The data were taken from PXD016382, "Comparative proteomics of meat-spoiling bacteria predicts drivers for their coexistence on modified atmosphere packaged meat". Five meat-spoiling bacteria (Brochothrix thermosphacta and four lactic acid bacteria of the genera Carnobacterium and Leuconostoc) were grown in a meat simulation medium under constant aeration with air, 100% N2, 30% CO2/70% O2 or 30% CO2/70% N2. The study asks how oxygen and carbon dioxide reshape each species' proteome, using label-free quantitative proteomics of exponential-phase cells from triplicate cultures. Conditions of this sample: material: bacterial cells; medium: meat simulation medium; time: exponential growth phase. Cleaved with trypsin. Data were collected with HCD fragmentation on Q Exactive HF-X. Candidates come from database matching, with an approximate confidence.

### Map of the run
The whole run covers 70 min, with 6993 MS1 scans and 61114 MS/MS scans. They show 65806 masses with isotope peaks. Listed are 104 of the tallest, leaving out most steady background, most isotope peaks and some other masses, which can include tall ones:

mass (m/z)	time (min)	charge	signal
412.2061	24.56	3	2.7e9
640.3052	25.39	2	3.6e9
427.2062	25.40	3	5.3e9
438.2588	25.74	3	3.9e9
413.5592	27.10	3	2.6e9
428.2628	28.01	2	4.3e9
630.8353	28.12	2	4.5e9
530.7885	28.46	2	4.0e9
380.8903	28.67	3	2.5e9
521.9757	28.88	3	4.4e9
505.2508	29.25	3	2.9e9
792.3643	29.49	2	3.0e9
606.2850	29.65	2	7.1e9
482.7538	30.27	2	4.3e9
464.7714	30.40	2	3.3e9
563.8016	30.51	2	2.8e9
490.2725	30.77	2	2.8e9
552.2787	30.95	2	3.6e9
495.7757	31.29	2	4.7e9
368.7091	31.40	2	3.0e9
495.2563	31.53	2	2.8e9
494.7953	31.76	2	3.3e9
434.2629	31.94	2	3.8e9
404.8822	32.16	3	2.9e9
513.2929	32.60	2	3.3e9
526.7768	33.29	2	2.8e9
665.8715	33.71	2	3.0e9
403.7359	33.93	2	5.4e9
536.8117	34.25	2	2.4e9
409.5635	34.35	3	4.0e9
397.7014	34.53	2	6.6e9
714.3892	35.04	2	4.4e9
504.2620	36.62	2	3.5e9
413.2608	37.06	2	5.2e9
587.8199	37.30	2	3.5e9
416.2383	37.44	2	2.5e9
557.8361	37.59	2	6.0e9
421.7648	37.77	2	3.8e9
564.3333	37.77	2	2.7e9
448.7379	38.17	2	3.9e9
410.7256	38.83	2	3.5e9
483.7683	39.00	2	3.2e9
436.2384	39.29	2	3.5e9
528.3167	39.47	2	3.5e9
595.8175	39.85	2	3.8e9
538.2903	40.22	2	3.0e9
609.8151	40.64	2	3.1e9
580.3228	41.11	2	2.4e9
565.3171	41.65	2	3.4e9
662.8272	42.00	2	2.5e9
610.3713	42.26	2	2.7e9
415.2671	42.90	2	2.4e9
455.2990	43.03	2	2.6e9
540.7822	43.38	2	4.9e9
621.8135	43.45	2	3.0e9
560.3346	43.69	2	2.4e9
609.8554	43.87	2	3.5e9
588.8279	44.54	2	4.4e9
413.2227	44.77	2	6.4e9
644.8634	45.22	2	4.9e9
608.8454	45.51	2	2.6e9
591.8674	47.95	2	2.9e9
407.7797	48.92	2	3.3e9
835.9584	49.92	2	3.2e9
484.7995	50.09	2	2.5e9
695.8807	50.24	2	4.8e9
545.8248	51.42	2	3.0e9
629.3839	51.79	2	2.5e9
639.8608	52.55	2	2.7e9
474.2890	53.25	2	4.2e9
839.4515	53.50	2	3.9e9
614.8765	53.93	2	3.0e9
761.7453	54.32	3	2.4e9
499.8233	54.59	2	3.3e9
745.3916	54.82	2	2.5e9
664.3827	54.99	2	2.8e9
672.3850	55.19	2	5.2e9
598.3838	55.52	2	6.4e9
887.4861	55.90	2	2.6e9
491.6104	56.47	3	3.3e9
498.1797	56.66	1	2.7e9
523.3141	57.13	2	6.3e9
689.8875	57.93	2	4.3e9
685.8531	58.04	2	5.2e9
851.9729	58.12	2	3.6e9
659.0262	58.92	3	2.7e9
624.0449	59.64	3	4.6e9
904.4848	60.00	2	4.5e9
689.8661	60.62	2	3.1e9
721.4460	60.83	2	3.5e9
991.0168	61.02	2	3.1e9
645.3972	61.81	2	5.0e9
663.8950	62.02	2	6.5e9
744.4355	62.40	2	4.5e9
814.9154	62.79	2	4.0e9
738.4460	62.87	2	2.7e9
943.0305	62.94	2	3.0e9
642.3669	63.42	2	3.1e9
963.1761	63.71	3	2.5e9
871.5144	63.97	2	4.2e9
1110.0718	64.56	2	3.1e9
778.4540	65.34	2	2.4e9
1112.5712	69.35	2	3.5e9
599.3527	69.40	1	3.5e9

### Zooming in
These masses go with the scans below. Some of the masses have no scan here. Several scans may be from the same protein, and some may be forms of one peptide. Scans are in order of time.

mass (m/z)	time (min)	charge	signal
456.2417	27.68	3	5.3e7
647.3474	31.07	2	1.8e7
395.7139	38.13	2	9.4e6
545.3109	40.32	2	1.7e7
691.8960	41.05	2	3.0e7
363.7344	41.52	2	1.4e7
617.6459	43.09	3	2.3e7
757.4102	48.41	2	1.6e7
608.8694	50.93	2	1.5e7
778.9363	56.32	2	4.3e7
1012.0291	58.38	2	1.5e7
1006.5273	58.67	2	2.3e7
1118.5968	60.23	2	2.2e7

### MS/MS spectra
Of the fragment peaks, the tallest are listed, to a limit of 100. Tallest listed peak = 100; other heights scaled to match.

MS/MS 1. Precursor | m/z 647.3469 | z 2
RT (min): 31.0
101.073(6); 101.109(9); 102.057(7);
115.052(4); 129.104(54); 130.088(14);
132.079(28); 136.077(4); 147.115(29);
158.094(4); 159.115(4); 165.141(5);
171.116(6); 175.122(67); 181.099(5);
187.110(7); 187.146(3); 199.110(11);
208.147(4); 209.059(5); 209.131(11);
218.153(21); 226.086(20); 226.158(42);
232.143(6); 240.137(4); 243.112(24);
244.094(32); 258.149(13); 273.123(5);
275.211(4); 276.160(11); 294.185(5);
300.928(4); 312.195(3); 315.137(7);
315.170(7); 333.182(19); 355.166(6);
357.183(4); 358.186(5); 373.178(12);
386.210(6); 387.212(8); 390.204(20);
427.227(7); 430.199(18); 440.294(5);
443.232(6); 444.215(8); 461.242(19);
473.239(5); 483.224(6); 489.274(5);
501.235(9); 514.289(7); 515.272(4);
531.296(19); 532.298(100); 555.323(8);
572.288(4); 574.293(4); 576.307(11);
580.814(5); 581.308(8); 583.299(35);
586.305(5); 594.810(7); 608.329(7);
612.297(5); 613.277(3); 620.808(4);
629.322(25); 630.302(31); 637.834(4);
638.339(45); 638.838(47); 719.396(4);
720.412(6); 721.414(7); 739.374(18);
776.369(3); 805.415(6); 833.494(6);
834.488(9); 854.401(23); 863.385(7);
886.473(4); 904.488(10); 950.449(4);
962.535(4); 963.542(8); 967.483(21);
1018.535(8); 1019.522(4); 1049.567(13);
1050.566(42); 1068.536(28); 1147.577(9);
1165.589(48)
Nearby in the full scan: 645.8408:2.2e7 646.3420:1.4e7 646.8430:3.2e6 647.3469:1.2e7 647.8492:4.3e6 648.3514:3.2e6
Ion assignments: 129.104 [y1-H2O], 1165.589 [y10], 638.838 [precursor-NH3++], 638.339 [precursor-H2O++], 226.158 [b2], 583.299 [y10++], 147.115 [y1], 1068.536 [y9], 854.401 [y7], 967.483 [y8], 390.204 [y3], 739.374 [y6], 430.199 [internal-SVNE], 130.088 [y1-NH3], 258.149 [y2-H2O], 373.178 [y3-NH3], 576.307 [y5], 276.160 [y2], 209.131 [b2-NH3], 904.488 [b8], 1147.577 [b10], 101.109 [a1], 1018.535 [b9], 555.323 [b5], 427.227 [internal-PTID], 102.057 [imm(E)], 805.415 [b7], 294.185 [internal-PTI-H2O], 489.274 [y4], 440.294 [b4], 886.473 [b8-H2O], 136.077 [imm(Y)], 208.147 [b2-H2O], 574.293 [b10++], 312.195 [internal-PTI]
Possible sequences:
1) KPTIDYSVNEK (confidence 99%)

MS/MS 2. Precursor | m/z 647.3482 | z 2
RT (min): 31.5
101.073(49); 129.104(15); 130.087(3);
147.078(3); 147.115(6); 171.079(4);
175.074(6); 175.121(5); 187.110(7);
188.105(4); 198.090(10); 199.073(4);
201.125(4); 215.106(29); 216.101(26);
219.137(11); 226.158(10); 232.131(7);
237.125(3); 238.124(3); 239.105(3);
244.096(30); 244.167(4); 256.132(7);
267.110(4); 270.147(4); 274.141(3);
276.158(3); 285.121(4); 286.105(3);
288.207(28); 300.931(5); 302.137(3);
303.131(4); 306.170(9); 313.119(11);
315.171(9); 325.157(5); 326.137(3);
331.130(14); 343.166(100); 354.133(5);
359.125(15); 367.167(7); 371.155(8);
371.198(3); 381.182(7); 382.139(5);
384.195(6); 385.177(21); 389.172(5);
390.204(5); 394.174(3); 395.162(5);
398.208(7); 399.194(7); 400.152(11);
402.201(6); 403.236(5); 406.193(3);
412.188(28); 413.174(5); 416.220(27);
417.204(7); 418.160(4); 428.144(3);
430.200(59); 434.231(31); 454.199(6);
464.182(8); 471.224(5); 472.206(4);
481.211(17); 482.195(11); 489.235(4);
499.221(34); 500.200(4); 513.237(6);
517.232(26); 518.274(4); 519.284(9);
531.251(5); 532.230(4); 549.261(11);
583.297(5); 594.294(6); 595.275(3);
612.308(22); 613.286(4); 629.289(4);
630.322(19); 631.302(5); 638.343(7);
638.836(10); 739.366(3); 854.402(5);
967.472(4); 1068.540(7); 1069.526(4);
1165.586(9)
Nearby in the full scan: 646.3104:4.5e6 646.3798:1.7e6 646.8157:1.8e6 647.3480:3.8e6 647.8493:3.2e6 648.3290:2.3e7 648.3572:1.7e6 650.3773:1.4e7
The same precursor as scan 1 and at about the same time. Recurring here: scan 1's y2, y3, y6, y7, y8, y9, y10 and y10++.
Ion assignments: 129.104 [y1-H2O], 226.158 [b2], 638.836 [precursor-NH3++], 1165.586 [y10], 1068.540 [y9], 638.343 [precursor-H2O++], 147.115 [y1], 854.402 [y7], 390.204 [y3], 583.297 [y10++], 967.472 [y8], 130.087 [y1-NH3], 739.366 [y6], 276.158 [y2]
Possible sequences:
1) KPTIDYSVNEK (confidence 90%)

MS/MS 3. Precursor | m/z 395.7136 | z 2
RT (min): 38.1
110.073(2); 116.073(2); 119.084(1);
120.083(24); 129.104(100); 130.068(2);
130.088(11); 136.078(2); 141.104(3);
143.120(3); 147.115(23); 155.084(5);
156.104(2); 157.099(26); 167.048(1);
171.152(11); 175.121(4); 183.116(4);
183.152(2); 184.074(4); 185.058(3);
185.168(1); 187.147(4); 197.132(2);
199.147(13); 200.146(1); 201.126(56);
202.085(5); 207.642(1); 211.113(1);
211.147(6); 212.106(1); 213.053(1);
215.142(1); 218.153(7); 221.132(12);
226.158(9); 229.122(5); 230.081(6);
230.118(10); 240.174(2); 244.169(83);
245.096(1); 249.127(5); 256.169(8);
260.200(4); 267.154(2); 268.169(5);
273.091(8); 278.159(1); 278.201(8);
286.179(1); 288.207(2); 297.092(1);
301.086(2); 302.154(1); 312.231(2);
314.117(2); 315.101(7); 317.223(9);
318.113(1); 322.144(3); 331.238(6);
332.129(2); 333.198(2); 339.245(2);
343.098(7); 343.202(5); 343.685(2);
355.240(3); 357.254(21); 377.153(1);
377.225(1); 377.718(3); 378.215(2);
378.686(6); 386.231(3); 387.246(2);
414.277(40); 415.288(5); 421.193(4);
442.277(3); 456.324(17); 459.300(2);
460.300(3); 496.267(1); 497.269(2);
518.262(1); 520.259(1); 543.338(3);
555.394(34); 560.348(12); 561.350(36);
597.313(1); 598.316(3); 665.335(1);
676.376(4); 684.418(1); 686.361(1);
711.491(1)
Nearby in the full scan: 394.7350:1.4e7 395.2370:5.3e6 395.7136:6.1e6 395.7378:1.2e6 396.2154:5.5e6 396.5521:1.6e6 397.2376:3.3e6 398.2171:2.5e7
Ion assignments: 129.104 [y1-H2O], 414.277 [y4], 561.350 [y5], 120.083 [imm(F)], 147.115 [y1], 130.088 [y1-NH3], 317.223 [y3], 230.081 [b2], 268.169 [internal-PGI], 202.085 [a2], 676.376 [y6], 260.200 [y2], 302.154 [internal-FPG], 207.642 [y4++], 377.153 [b3], 213.053 [b2-NH3]
Possible sequences:
1) NDFPGIK (confidence 99%)

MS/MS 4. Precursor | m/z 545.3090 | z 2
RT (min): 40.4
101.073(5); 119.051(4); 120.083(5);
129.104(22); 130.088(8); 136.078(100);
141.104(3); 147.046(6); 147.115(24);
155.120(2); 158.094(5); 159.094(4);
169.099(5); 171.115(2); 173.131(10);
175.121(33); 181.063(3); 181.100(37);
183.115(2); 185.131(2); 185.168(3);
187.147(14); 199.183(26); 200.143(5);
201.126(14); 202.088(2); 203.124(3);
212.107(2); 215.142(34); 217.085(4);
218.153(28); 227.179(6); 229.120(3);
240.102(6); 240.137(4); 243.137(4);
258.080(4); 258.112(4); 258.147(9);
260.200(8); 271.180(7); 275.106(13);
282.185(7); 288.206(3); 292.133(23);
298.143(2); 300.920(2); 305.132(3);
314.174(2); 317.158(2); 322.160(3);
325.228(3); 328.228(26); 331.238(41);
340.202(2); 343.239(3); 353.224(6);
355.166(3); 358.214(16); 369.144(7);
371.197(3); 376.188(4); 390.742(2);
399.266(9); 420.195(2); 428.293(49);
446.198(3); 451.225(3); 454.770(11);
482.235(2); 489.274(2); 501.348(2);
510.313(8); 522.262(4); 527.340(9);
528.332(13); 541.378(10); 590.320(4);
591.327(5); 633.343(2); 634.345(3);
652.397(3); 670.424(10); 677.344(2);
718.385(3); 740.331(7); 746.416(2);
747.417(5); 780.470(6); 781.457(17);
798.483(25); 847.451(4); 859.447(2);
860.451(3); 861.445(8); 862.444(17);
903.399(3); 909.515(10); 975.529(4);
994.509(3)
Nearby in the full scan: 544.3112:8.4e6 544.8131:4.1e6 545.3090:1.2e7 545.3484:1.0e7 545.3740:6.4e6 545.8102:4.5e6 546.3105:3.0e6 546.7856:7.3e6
Ion assignments: 136.078 [imm(Y)], 428.293 [y4], 331.238 [y3], 798.483 [y7], 147.115 [y1], 292.133 [b2], 129.104 [y1-H2O], 781.457 [y7-NH3], 275.106 [b2-NH3], 454.770 [y8-H2O++], 670.424 [y6], 909.515 [y8-NH3], 541.378 [y5], 260.200 [y2], 130.088 [y1-NH3], 282.185 [internal-LPA], 780.470 [y7-H2O], 101.073 [imm(Q)], 371.197 [internal-QEL], 390.742 [y7-H2O++], 420.195 [b3]
Possible sequences:
1) YQQELPALK (confidence 99%)
Likely interfering peptide: IIDGVTLNDK, 2+, precursor 544.31. Ions: 227.179 [b2], 376.188 [y3], 489.274 [y4], 590.320 [y5], 746.416 [y7], 861.445 [y8]

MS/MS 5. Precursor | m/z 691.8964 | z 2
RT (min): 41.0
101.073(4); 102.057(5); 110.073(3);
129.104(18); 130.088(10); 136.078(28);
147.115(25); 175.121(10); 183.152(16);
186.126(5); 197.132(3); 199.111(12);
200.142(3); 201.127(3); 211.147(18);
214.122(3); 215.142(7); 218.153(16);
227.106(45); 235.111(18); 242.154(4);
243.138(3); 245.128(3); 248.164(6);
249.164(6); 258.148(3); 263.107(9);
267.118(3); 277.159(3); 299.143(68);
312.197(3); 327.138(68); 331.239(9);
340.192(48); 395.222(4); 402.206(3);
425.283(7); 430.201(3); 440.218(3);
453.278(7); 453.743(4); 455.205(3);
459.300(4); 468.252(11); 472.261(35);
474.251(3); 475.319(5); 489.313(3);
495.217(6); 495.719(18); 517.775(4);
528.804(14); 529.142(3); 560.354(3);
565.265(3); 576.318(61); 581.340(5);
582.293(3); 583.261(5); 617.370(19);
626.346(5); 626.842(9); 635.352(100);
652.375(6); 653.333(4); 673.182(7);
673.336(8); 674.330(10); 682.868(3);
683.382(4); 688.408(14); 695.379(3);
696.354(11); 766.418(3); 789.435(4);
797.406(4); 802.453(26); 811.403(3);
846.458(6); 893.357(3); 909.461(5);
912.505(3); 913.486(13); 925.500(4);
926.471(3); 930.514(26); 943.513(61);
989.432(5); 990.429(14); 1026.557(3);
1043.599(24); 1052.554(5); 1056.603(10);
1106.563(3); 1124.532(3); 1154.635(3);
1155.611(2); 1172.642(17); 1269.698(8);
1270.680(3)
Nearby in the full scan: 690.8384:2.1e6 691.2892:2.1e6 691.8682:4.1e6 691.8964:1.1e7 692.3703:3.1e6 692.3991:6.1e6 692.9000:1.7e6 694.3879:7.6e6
Ion assignments: 635.352 [y12++], 340.192 [b3], 930.514 [y9], 802.453 [y8], 147.115 [y1], 1043.599 [y10], 617.370 [y6], 129.104 [y1-H2O], 211.147 [b2], 1172.642 [y11], 218.153 [y2], 183.152 [a2], 688.408 [y7], 913.486 [y9-NH3], 468.252 [internal-PEIQ], 130.088 [y1-NH3], 626.842 [y12-NH3++], 331.239 [y3], 1269.698 [y12], 453.278 [b4], 425.283 [a4], 1052.554 [b10], 626.346 [y12-H2O++], 102.057 [imm(E)], 581.340 [b5], 683.382 [precursor-NH3++], 459.300 [y4], 653.333 [internal-PEIQNA], 101.073 [imm(Q)], 312.197 [a3], 766.418 [b7], 695.379 [b6], 201.127 [y2-NH3], 560.354 [y5], 912.505 [y9-H2O], 582.293 [internal-PEIQN], 200.142 [y2-H2O], 1154.635 [y11-H2O], 1155.611 [y11-NH3]
Possible sequences:
1) IPEIQNAGTQLAK (confidence 99%)

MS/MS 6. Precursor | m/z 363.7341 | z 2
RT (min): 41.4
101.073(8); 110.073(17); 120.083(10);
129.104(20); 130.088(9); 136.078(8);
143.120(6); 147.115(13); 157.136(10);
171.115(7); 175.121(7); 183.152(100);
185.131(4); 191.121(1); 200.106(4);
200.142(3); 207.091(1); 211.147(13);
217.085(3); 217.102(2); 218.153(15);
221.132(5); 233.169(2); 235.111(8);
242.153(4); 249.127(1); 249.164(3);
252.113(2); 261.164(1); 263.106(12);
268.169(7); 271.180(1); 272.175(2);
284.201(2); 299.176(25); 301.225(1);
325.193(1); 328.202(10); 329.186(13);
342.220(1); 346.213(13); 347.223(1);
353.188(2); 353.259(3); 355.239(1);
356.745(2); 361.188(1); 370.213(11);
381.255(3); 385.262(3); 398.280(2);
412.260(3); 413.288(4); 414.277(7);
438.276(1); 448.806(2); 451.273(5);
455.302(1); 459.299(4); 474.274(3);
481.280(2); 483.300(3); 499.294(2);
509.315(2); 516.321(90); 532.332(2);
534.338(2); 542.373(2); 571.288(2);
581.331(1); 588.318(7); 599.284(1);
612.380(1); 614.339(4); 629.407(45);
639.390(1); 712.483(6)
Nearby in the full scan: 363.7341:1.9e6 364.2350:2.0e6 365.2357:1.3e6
Ion assignments: 183.152 [a2], 516.321 [y5], 629.407 [y6], 299.176 [internal-NIA], 129.104 [y1-H2O], 218.153 [y2], 211.147 [b2], 147.115 [y1], 370.213 [internal-NIAA], 157.136 [internal-IA-CO], 130.088 [y1-NH3], 185.131 [internal-IA], 412.260 [internal-LNIA], 200.142 [y2-H2O], 499.294 [y5-NH3], 509.315 [b5], 325.193 [b3], 438.276 [b4], 271.180 [y3-H2O], 612.380 [y6-NH3]
Possible sequences:
1) PLNIAAK (confidence 85%)

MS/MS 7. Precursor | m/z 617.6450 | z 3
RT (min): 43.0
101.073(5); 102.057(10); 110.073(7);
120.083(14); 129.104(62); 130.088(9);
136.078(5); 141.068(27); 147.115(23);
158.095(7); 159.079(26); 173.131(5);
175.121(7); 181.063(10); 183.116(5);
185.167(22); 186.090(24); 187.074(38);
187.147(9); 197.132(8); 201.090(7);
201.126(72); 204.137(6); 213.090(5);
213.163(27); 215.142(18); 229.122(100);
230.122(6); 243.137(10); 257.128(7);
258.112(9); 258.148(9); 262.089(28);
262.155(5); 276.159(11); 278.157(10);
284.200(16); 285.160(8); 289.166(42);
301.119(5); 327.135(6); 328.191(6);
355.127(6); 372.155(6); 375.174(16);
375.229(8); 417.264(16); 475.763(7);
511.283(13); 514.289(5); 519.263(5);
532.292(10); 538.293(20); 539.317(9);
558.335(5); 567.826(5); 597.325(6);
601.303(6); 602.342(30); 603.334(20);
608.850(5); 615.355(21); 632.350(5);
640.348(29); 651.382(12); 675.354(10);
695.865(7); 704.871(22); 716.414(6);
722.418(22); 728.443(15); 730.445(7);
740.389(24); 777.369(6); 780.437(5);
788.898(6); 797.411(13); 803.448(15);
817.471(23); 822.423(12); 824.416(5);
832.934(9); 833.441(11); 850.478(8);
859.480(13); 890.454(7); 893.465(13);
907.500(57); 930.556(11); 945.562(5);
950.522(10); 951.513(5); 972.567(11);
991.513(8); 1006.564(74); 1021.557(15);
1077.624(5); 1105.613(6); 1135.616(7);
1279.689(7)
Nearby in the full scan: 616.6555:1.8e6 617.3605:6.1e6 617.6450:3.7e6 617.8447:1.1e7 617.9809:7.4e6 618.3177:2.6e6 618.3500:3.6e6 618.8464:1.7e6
Ion assignments: 129.104 [y1-H2O], 187.074 [b2], 602.342 [y5], 640.348 [y11++], 159.079 [a2], 740.389 [y13++], 147.115 [y1], 817.471 [y7], 704.871 [y12++], 120.083 [imm(F)], 797.411 [y14++], 833.441 [y15++ 13C], 930.556 [y8], 102.057 [imm(E)], 278.157 [y2], 832.934 [y15++], 258.112 [b3], 539.317 [y9++], 130.088 [y1-NH3], 257.128 [internal-ANA], 695.865 [y12-H2O++], 730.445 [y6], 1279.689 [y11], 788.898 [y14-NH3++], 355.127 [b4-NH3], 372.155 [b4], 101.073 [imm(Q)], 1077.624 [y9], 301.119 [internal-DAN], 824.416 [y15-NH3++]
Possible sequences:
1) ADANAESDFLSKPVQMK (confidence 99%)
Likely interfering peptide: VEVGQAIYVEK, 2+, precursor 617.85. Ions: 229.122 [b2], 276.159 [y2], 328.191 [b3], 375.229 [y3], 538.293 [y4], 651.382 [y5], 722.418 [y6], 850.478 [y7], 907.500 [y8], 1006.564 [y9], 1135.616 [y10]

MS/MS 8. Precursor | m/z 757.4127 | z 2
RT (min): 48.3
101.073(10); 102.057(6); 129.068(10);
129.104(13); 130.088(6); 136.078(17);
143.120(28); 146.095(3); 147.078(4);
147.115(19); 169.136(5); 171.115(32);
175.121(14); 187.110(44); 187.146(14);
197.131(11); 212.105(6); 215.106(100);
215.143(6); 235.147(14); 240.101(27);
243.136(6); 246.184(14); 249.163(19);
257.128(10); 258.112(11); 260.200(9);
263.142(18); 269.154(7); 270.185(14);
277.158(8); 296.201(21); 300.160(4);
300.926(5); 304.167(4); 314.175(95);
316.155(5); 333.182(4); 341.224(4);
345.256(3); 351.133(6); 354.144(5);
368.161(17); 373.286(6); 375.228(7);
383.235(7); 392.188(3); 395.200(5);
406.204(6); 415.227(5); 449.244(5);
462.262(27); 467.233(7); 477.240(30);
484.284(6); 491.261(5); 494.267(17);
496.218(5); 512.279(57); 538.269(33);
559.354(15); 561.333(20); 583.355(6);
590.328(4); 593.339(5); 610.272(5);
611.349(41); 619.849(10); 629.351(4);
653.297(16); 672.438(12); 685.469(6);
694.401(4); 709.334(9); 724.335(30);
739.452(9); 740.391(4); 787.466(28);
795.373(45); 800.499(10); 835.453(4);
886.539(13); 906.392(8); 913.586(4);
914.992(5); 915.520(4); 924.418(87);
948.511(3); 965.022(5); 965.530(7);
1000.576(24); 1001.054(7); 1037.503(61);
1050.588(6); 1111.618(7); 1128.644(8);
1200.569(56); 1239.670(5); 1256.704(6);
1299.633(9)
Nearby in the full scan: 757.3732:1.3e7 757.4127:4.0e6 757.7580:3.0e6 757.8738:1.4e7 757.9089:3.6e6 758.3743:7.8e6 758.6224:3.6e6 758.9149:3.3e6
Ion assignments: 787.466 [y7], 240.101 [b2-H2O], 1000.576 [y9], 147.115 [y1], 368.161 [b3-H2O], 559.354 [y5], 129.104 [y1-H2O], 886.539 [y8], 672.438 [y6], 258.112 [b2], 101.073 [imm(Q)], 619.849 [y11-H2O++], 260.200 [y2], 709.334 [b6-H2O], 1128.644 [y10], 1111.618 [y10-NH3], 1256.704 [y11], 373.286 [y3], 130.088 [y1-NH3], 102.057 [a1], 496.218 [b4-H2O], 1239.670 [y11-NH3]
Possible sequences:
1) EQQQNVDLGEIIK (confidence 90%)
Likely interfering peptide: DVVYIEAADAYER, 2+, precursor 757.38. Ions: 175.121 [y1], 215.106 [b2], 304.167 [y2], 314.175 [b3], 467.233 [y3], 477.240 [b4], 538.269 [y4], 590.328 [b5], 653.297 [y5], 724.335 [y6], 795.373 [y7], 924.418 [y8], 1037.503 [y9], 1200.569 [y10], 1299.633 [y11]

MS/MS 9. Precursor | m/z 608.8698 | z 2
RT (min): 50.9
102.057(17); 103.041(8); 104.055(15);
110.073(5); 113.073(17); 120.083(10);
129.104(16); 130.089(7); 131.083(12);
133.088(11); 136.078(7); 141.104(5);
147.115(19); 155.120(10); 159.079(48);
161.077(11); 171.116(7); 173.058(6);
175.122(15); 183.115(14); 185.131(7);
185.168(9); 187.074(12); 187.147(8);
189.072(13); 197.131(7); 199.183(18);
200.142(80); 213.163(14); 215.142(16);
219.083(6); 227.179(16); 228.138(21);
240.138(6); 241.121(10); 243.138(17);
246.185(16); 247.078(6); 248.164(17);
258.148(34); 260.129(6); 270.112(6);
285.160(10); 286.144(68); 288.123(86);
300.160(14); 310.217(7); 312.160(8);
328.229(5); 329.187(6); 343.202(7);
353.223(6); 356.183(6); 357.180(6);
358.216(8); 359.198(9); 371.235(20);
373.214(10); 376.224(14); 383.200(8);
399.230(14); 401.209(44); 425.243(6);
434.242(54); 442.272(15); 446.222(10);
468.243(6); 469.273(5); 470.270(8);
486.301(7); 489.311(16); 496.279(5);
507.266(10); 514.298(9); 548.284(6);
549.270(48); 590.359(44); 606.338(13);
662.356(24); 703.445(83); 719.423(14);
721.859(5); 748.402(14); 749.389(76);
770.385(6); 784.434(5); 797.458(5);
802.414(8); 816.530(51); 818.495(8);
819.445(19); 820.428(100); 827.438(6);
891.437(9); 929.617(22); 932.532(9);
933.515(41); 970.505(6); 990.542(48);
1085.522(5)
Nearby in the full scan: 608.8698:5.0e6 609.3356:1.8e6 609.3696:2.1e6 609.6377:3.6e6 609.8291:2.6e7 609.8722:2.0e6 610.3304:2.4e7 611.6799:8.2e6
Ion assignments: 288.123 [b3], 703.445 [y6], 816.530 [y7], 159.079 [b2], 401.209 [b4], 590.359 [y5], 929.617 [y8], 147.115 [y1], 102.057 [imm(E)], 248.164 [y2], 129.104 [y1-H2O], 489.311 [y4], 376.224 [y3], 300.160 [internal-GEL], 131.083 [a2], 373.214 [a4], 514.298 [b5], 359.198 [y3-NH3], 383.200 [b4-H2O], 358.216 [y3-H2O], 486.301 [a5], 130.089 [y1-NH3], 343.202 [internal-TLQ], 310.217 [internal-ILT-H2O], 270.112 [b3-H2O], 260.129 [a3], 328.229 [internal-ILT], 496.279 [b5-H2O]
Possible sequences:
1) TGELILTLQTK (confidence 99%)

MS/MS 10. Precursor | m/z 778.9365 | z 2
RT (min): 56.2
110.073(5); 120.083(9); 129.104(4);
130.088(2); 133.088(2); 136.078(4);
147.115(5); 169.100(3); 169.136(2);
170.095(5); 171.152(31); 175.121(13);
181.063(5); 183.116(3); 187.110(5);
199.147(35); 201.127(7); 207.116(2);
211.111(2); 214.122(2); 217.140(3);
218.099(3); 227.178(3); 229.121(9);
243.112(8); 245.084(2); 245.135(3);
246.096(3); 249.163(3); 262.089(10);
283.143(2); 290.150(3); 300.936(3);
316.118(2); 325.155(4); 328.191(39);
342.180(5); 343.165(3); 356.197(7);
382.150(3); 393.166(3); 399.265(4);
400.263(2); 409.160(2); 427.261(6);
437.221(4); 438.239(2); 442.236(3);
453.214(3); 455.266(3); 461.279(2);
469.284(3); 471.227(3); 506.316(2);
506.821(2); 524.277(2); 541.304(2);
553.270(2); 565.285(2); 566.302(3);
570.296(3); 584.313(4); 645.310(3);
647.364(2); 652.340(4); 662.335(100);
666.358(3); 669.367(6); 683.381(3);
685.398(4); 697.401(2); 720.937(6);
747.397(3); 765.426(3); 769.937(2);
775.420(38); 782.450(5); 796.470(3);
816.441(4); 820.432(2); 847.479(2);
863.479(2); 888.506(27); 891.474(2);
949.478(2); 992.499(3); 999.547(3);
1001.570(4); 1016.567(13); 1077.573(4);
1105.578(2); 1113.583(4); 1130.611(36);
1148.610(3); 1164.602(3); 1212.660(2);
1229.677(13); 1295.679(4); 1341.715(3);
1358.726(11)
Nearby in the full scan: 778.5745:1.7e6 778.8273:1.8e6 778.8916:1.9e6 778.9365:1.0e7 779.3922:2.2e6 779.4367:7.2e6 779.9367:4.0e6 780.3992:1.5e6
Ion assignments: 662.335 [y5], 328.191 [b3], 775.420 [y6], 1130.611 [y9], 199.147 [b2], 171.152 [a2], 888.506 [y7], 1016.567 [y8], 175.121 [y1], 1229.677 [y10], 1358.726 [y11], 229.121 [internal-VE], 120.083 [imm(F)], 243.112 [internal-NQ], 201.127 [internal-VE-CO], 356.197 [internal-NQL], 427.261 [b4], 669.367 [b6], 342.180 [internal-VNQ], 782.450 [b7], 325.155 [internal-EVN-H2O], 437.221 [y3], 652.340 [b6-NH3], 399.265 [a4], 1113.583 [y9-NH3], 290.150 [y2], 471.227 [internal-EVNQ], 645.310 [y5-NH3], 765.426 [b7-NH3], 343.165 [internal-EVN], 469.284 [internal-NQLL], 227.178 [internal-LL], 999.547 [y8-NH3], 455.266 [internal-VNQL], 442.236 [internal-VEVN], 565.285 [y4], 541.304 [b5], 769.937 [precursor-H2O++], 1212.660 [y10-NH3], 214.122 [internal-VN], 211.111 [internal-VE-H2O], 524.277 [b5-NH3]
Possible sequences:
1) VVEVNQLLPQFDR (confidence 99%)
Likely interfering peptide: NM(+15.99)FATESIWNSIK, 2+, precursor 778.89. Ions: 147.115 [y1], 262.089 [b2], 409.160 [b3], 461.279 [y4], 647.364 [y5], 847.479 [y7], 1077.573 [y9], 1148.610 [y10], 1295.679 [y11]

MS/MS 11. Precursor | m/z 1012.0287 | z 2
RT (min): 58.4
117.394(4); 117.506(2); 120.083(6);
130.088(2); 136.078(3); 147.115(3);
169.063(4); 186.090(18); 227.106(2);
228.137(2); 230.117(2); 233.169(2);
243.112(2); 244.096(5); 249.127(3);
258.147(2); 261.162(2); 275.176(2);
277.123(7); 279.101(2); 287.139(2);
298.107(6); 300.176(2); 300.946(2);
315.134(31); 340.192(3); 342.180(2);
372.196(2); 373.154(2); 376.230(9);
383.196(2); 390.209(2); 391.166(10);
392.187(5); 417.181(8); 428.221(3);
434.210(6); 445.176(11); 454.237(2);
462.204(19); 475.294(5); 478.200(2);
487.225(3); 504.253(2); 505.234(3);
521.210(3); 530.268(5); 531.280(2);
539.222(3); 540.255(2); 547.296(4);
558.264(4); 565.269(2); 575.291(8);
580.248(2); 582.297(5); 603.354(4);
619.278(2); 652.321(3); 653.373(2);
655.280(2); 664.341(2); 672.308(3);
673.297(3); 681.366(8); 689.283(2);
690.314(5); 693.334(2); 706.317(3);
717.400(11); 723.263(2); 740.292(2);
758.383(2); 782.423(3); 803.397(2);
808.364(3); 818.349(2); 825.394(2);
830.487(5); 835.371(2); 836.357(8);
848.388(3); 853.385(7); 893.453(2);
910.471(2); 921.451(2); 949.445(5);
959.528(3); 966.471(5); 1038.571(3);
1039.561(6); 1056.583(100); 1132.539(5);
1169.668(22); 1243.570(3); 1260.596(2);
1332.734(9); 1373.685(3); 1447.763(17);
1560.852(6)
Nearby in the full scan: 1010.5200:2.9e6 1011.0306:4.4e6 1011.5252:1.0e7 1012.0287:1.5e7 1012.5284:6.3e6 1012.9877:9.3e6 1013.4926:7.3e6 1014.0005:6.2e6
Ion assignments: 1056.583 [y9], 315.134 [b3], 1169.668 [y10], 462.204 [b4], 186.090 [b2], 1447.763 [y12], 445.176 [b4-NH3], 717.400 [y6], 391.166 [internal-NEF], 1332.734 [y11], 575.291 [b5], 681.366 [internal-PEINQV], 836.357 [b7-NH3], 853.385 [b7], 277.123 [internal-EF], 120.083 [imm(F)], 298.107 [b3-NH3], 1039.561 [y9-NH3], 434.210 [a4], 1560.852 [y13], 690.314 [b6], 582.297 [internal-PEINQ], 244.096 [internal-NE], 475.294 [y4], 830.487 [y7], 949.445 [b8-NH3], 392.187 [internal-IDY], 966.471 [b8], 547.296 [a5], 169.063 [b2-NH3], 558.264 [b5-NH3], 603.354 [y5], 673.297 [b6-NH3], 249.127 [internal-EF-CO], 505.234 [internal-EFID], 147.115 [y1], 672.308 [b6-H2O], 1038.571 [y9-H2O], 136.078 [imm(Y)], 340.192 [internal-LPE], 959.528 [y8], 275.176 [y2], 504.253 [internal-NEFI], 910.471 [y15-NH3++], 454.237 [internal-PEIN], 390.209 [internal-EFI], 243.112 [internal-NQ], 279.101 [internal-DY], 372.196 [internal-EFI-H2O], 342.180 [internal-NQV], 230.117 [internal-TQ], 258.147 [y2-NH3], 261.162 [internal-FI], 287.139 [a3], 825.394 [a7], 835.371 [b7-H2O], 130.088 [y1-NH3], 233.169 [internal-FI-CO], 228.137 [internal-IN], 373.154 [internal-NEF-H2O], 227.106 [internal-PE]
Possible sequences:
1) ANEFIDYLPEINQVTQK at M+1 (confidence 99%)

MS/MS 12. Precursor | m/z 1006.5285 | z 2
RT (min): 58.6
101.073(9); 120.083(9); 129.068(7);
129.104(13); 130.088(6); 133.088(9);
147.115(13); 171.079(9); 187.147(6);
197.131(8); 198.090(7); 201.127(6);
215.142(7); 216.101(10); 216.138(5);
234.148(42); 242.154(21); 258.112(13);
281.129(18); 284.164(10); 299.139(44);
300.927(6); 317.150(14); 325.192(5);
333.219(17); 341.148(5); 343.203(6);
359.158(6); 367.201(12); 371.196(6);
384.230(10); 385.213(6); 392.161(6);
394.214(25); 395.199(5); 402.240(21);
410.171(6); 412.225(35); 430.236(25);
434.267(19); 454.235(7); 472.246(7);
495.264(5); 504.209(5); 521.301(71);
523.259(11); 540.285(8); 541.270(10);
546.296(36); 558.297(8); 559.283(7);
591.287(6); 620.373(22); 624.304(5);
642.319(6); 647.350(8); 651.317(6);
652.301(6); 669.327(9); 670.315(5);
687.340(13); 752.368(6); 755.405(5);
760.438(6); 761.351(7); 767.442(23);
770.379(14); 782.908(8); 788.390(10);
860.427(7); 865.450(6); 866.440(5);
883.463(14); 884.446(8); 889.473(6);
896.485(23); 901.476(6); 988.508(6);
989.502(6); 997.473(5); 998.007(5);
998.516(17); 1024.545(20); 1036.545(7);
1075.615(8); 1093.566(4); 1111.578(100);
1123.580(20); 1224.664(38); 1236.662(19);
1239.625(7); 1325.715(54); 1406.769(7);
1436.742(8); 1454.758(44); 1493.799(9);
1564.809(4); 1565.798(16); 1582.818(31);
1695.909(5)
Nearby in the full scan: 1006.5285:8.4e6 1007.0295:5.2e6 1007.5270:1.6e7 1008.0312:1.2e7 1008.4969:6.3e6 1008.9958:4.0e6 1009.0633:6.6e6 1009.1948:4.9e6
Ion assignments: 1111.578 [y10], 521.301 [y5], 1325.715 [y12], 299.139 [b4-H2O], 1454.758 [y13], 234.148 [y2], 1224.664 [y11], 412.225 [b5-H2O], 1582.818 [y14], 430.236 [b5], 896.485 [y8], 767.442 [y7], 620.373 [y6], 242.154 [internal-LQ], 402.240 [a5], 1024.545 [y9], 434.267 [y4], 333.219 [y3], 1565.798 [y14-NH3], 883.463 [b9-H2O], 770.379 [b8-H2O], 317.150 [b4], 147.115 [y1], 129.104 [y1-H2O], 258.112 [internal-QE], 687.340 [b7], 788.390 [b8], 541.270 [b6-NH3], 216.101 [b3], 101.073 [a2], 669.327 [b7-H2O], 120.083 [imm(F)], 540.285 [b6-H2O], 782.908 [y14-H2O++], 558.297 [b6], 197.131 [internal-TL-H2O], 884.446 [b9-NH3], 1436.742 [y13-H2O], 215.142 [internal-TL], 198.090 [b3-H2O], 129.068 [b2], 472.246 [internal-TLQE], 343.203 [internal-TLQ], 988.508 [b10], 371.196 [internal-LQE], 187.147 [internal-TL-CO], 901.476 [b9], 201.127 [internal-IS], 130.088 [y1-NH3], 1695.909 [y15], 670.315 [b7-NH3], 998.007 [precursor-NH3++], 325.192 [internal-TLQ-H2O], 216.138 [y2-H2O], 1564.809 [y14-H2O], 1093.566 [y10-H2O]
Possible sequences:
1) GASTLQETISQEFVSTVSK (confidence 99%)
Likely interfering peptide: QSTGFSGIISFELTPGSSAK, 2+, precursor 1007.53. Ions: 546.296 [y6], 647.350 [y7], 889.473 [y9], 1036.545 [y10], 1123.580 [y11], 1236.662 [y12], 1406.769 [y14], 1493.799 [y15]

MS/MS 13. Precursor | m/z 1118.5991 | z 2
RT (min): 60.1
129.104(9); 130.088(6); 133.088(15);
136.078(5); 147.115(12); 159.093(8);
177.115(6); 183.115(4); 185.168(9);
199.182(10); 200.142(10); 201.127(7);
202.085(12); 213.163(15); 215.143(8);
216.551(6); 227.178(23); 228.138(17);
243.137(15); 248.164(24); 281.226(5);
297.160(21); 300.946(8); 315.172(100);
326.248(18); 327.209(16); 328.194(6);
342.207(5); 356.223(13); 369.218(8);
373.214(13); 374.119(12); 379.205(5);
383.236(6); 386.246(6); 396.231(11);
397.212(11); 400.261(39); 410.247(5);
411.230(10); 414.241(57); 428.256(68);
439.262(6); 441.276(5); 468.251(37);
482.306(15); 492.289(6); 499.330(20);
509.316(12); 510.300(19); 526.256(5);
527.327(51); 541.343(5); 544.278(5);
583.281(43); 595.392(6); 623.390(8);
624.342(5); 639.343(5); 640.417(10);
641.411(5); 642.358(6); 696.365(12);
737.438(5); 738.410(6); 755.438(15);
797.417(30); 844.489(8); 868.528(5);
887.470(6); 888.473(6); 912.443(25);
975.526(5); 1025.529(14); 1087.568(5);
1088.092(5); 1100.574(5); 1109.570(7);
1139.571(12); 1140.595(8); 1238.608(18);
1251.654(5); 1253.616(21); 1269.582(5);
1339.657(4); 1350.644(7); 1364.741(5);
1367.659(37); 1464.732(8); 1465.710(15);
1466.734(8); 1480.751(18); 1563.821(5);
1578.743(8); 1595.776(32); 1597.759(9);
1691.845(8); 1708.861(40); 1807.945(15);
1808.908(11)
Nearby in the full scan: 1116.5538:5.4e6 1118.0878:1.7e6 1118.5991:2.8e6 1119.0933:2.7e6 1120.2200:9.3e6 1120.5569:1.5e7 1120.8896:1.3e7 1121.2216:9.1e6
Ion assignments: 315.172 [b3], 428.256 [b4], 414.241 [internal-SNLV], 527.327 [b5], 583.281 [y5], 1708.861 [y15], 400.261 [a4], 468.251 [y4], 1367.659 [y12], 1595.776 [y14], 797.417 [y7], 912.443 [y8], 248.164 [y2], 297.160 [b3-H2O], 1253.616 [y11], 499.330 [a5], 510.300 [b5-NH3], 1480.751 [y13], 326.248 [internal-LVL], 228.138 [internal-NL], 327.209 [internal-NLV], 755.438 [b7], 1807.945 [y16], 213.163 [internal-LV], 1025.529 [y9], 1139.571 [y10], 696.365 [y6], 147.115 [y1], 509.316 [b5-H2O], 202.085 [internal-SN], 411.230 [y3], 200.142 [internal-NL-CO], 640.417 [b6], 185.168 [internal-LV-CO], 129.104 [y1-H2O], 1691.845 [y15-NH3], 215.143 [internal-TI], 623.390 [b6-NH3], 1578.743 [y14-NH3], 201.127 [b2], 1350.644 [y12-NH3], 130.088 [y1-NH3], 328.194 [internal-VLD], 738.410 [b7-NH3], 410.247 [b4-H2O], 868.528 [b8], 441.276 [internal-LVLD], 136.078 [imm(Y)], 342.207 [internal-LDL], 183.115 [b2-H2O]
Possible sequences:
1) ISNLVLDLNNNLDTIDGYTK at M+1 (confidence 99%)

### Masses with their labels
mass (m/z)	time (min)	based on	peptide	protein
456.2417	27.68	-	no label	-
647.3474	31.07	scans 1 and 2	KPTIDYSVNEK	YhgE/Pip domain-containing protein (A0AAW8RBW9)
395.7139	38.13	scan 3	NDFPGIK	YhgE/Pip domain-containing protein (A0AAW8RBW9)
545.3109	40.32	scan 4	YQQELPALK	YhgE/Pip domain-containing protein (A0AAW8RBW9)
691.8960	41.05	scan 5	IPEIQNAGTQLAK	YhgE/Pip domain-containing protein (A0AAW8RBW9)
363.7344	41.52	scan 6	PLNIAAK	-
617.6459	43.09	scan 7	ADANAESDFLSKPVQMK	YhgE/Pip domain-containing protein (A0AAW8RBW9)
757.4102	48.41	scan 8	EQQQNVDLGEIIK	YhgE/Pip domain-containing protein (A0AAW8RBW9)
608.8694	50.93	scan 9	TGELILTLQTK	YhgE/Pip domain-containing protein (A0AAW8RBW9)
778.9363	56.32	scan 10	VVEVNQLLPQFDR	YhgE/Pip domain-containing protein (A0AAW8RBW9)
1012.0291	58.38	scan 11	ANEFIDYLPEINQVTQK at M+1	YhgE/Pip domain-containing protein (A0AAW8RBW9)
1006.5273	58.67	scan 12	GASTLQETISQEFVSTVSK	YhgE/Pip domain-containing protein (A0AAW8RBW9)
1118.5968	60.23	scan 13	ISNLVLDLNNNLDTIDGYTK at M+1	YhgE/Pip domain-containing protein (A0AAW8RBW9)

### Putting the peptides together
- Scans 1, 2, 3, 4, 5, 7, 8, 9, 10, 11, 12 and 13: 11 peptides of YhgE/Pip domain-containing protein (MX635_01575, A0AAW8RBW9). These scans cover residues 134-144, 156-174, 197-216, 235-288, 546-554, 584-590, 656-668 and 672-688 of its 903 residues.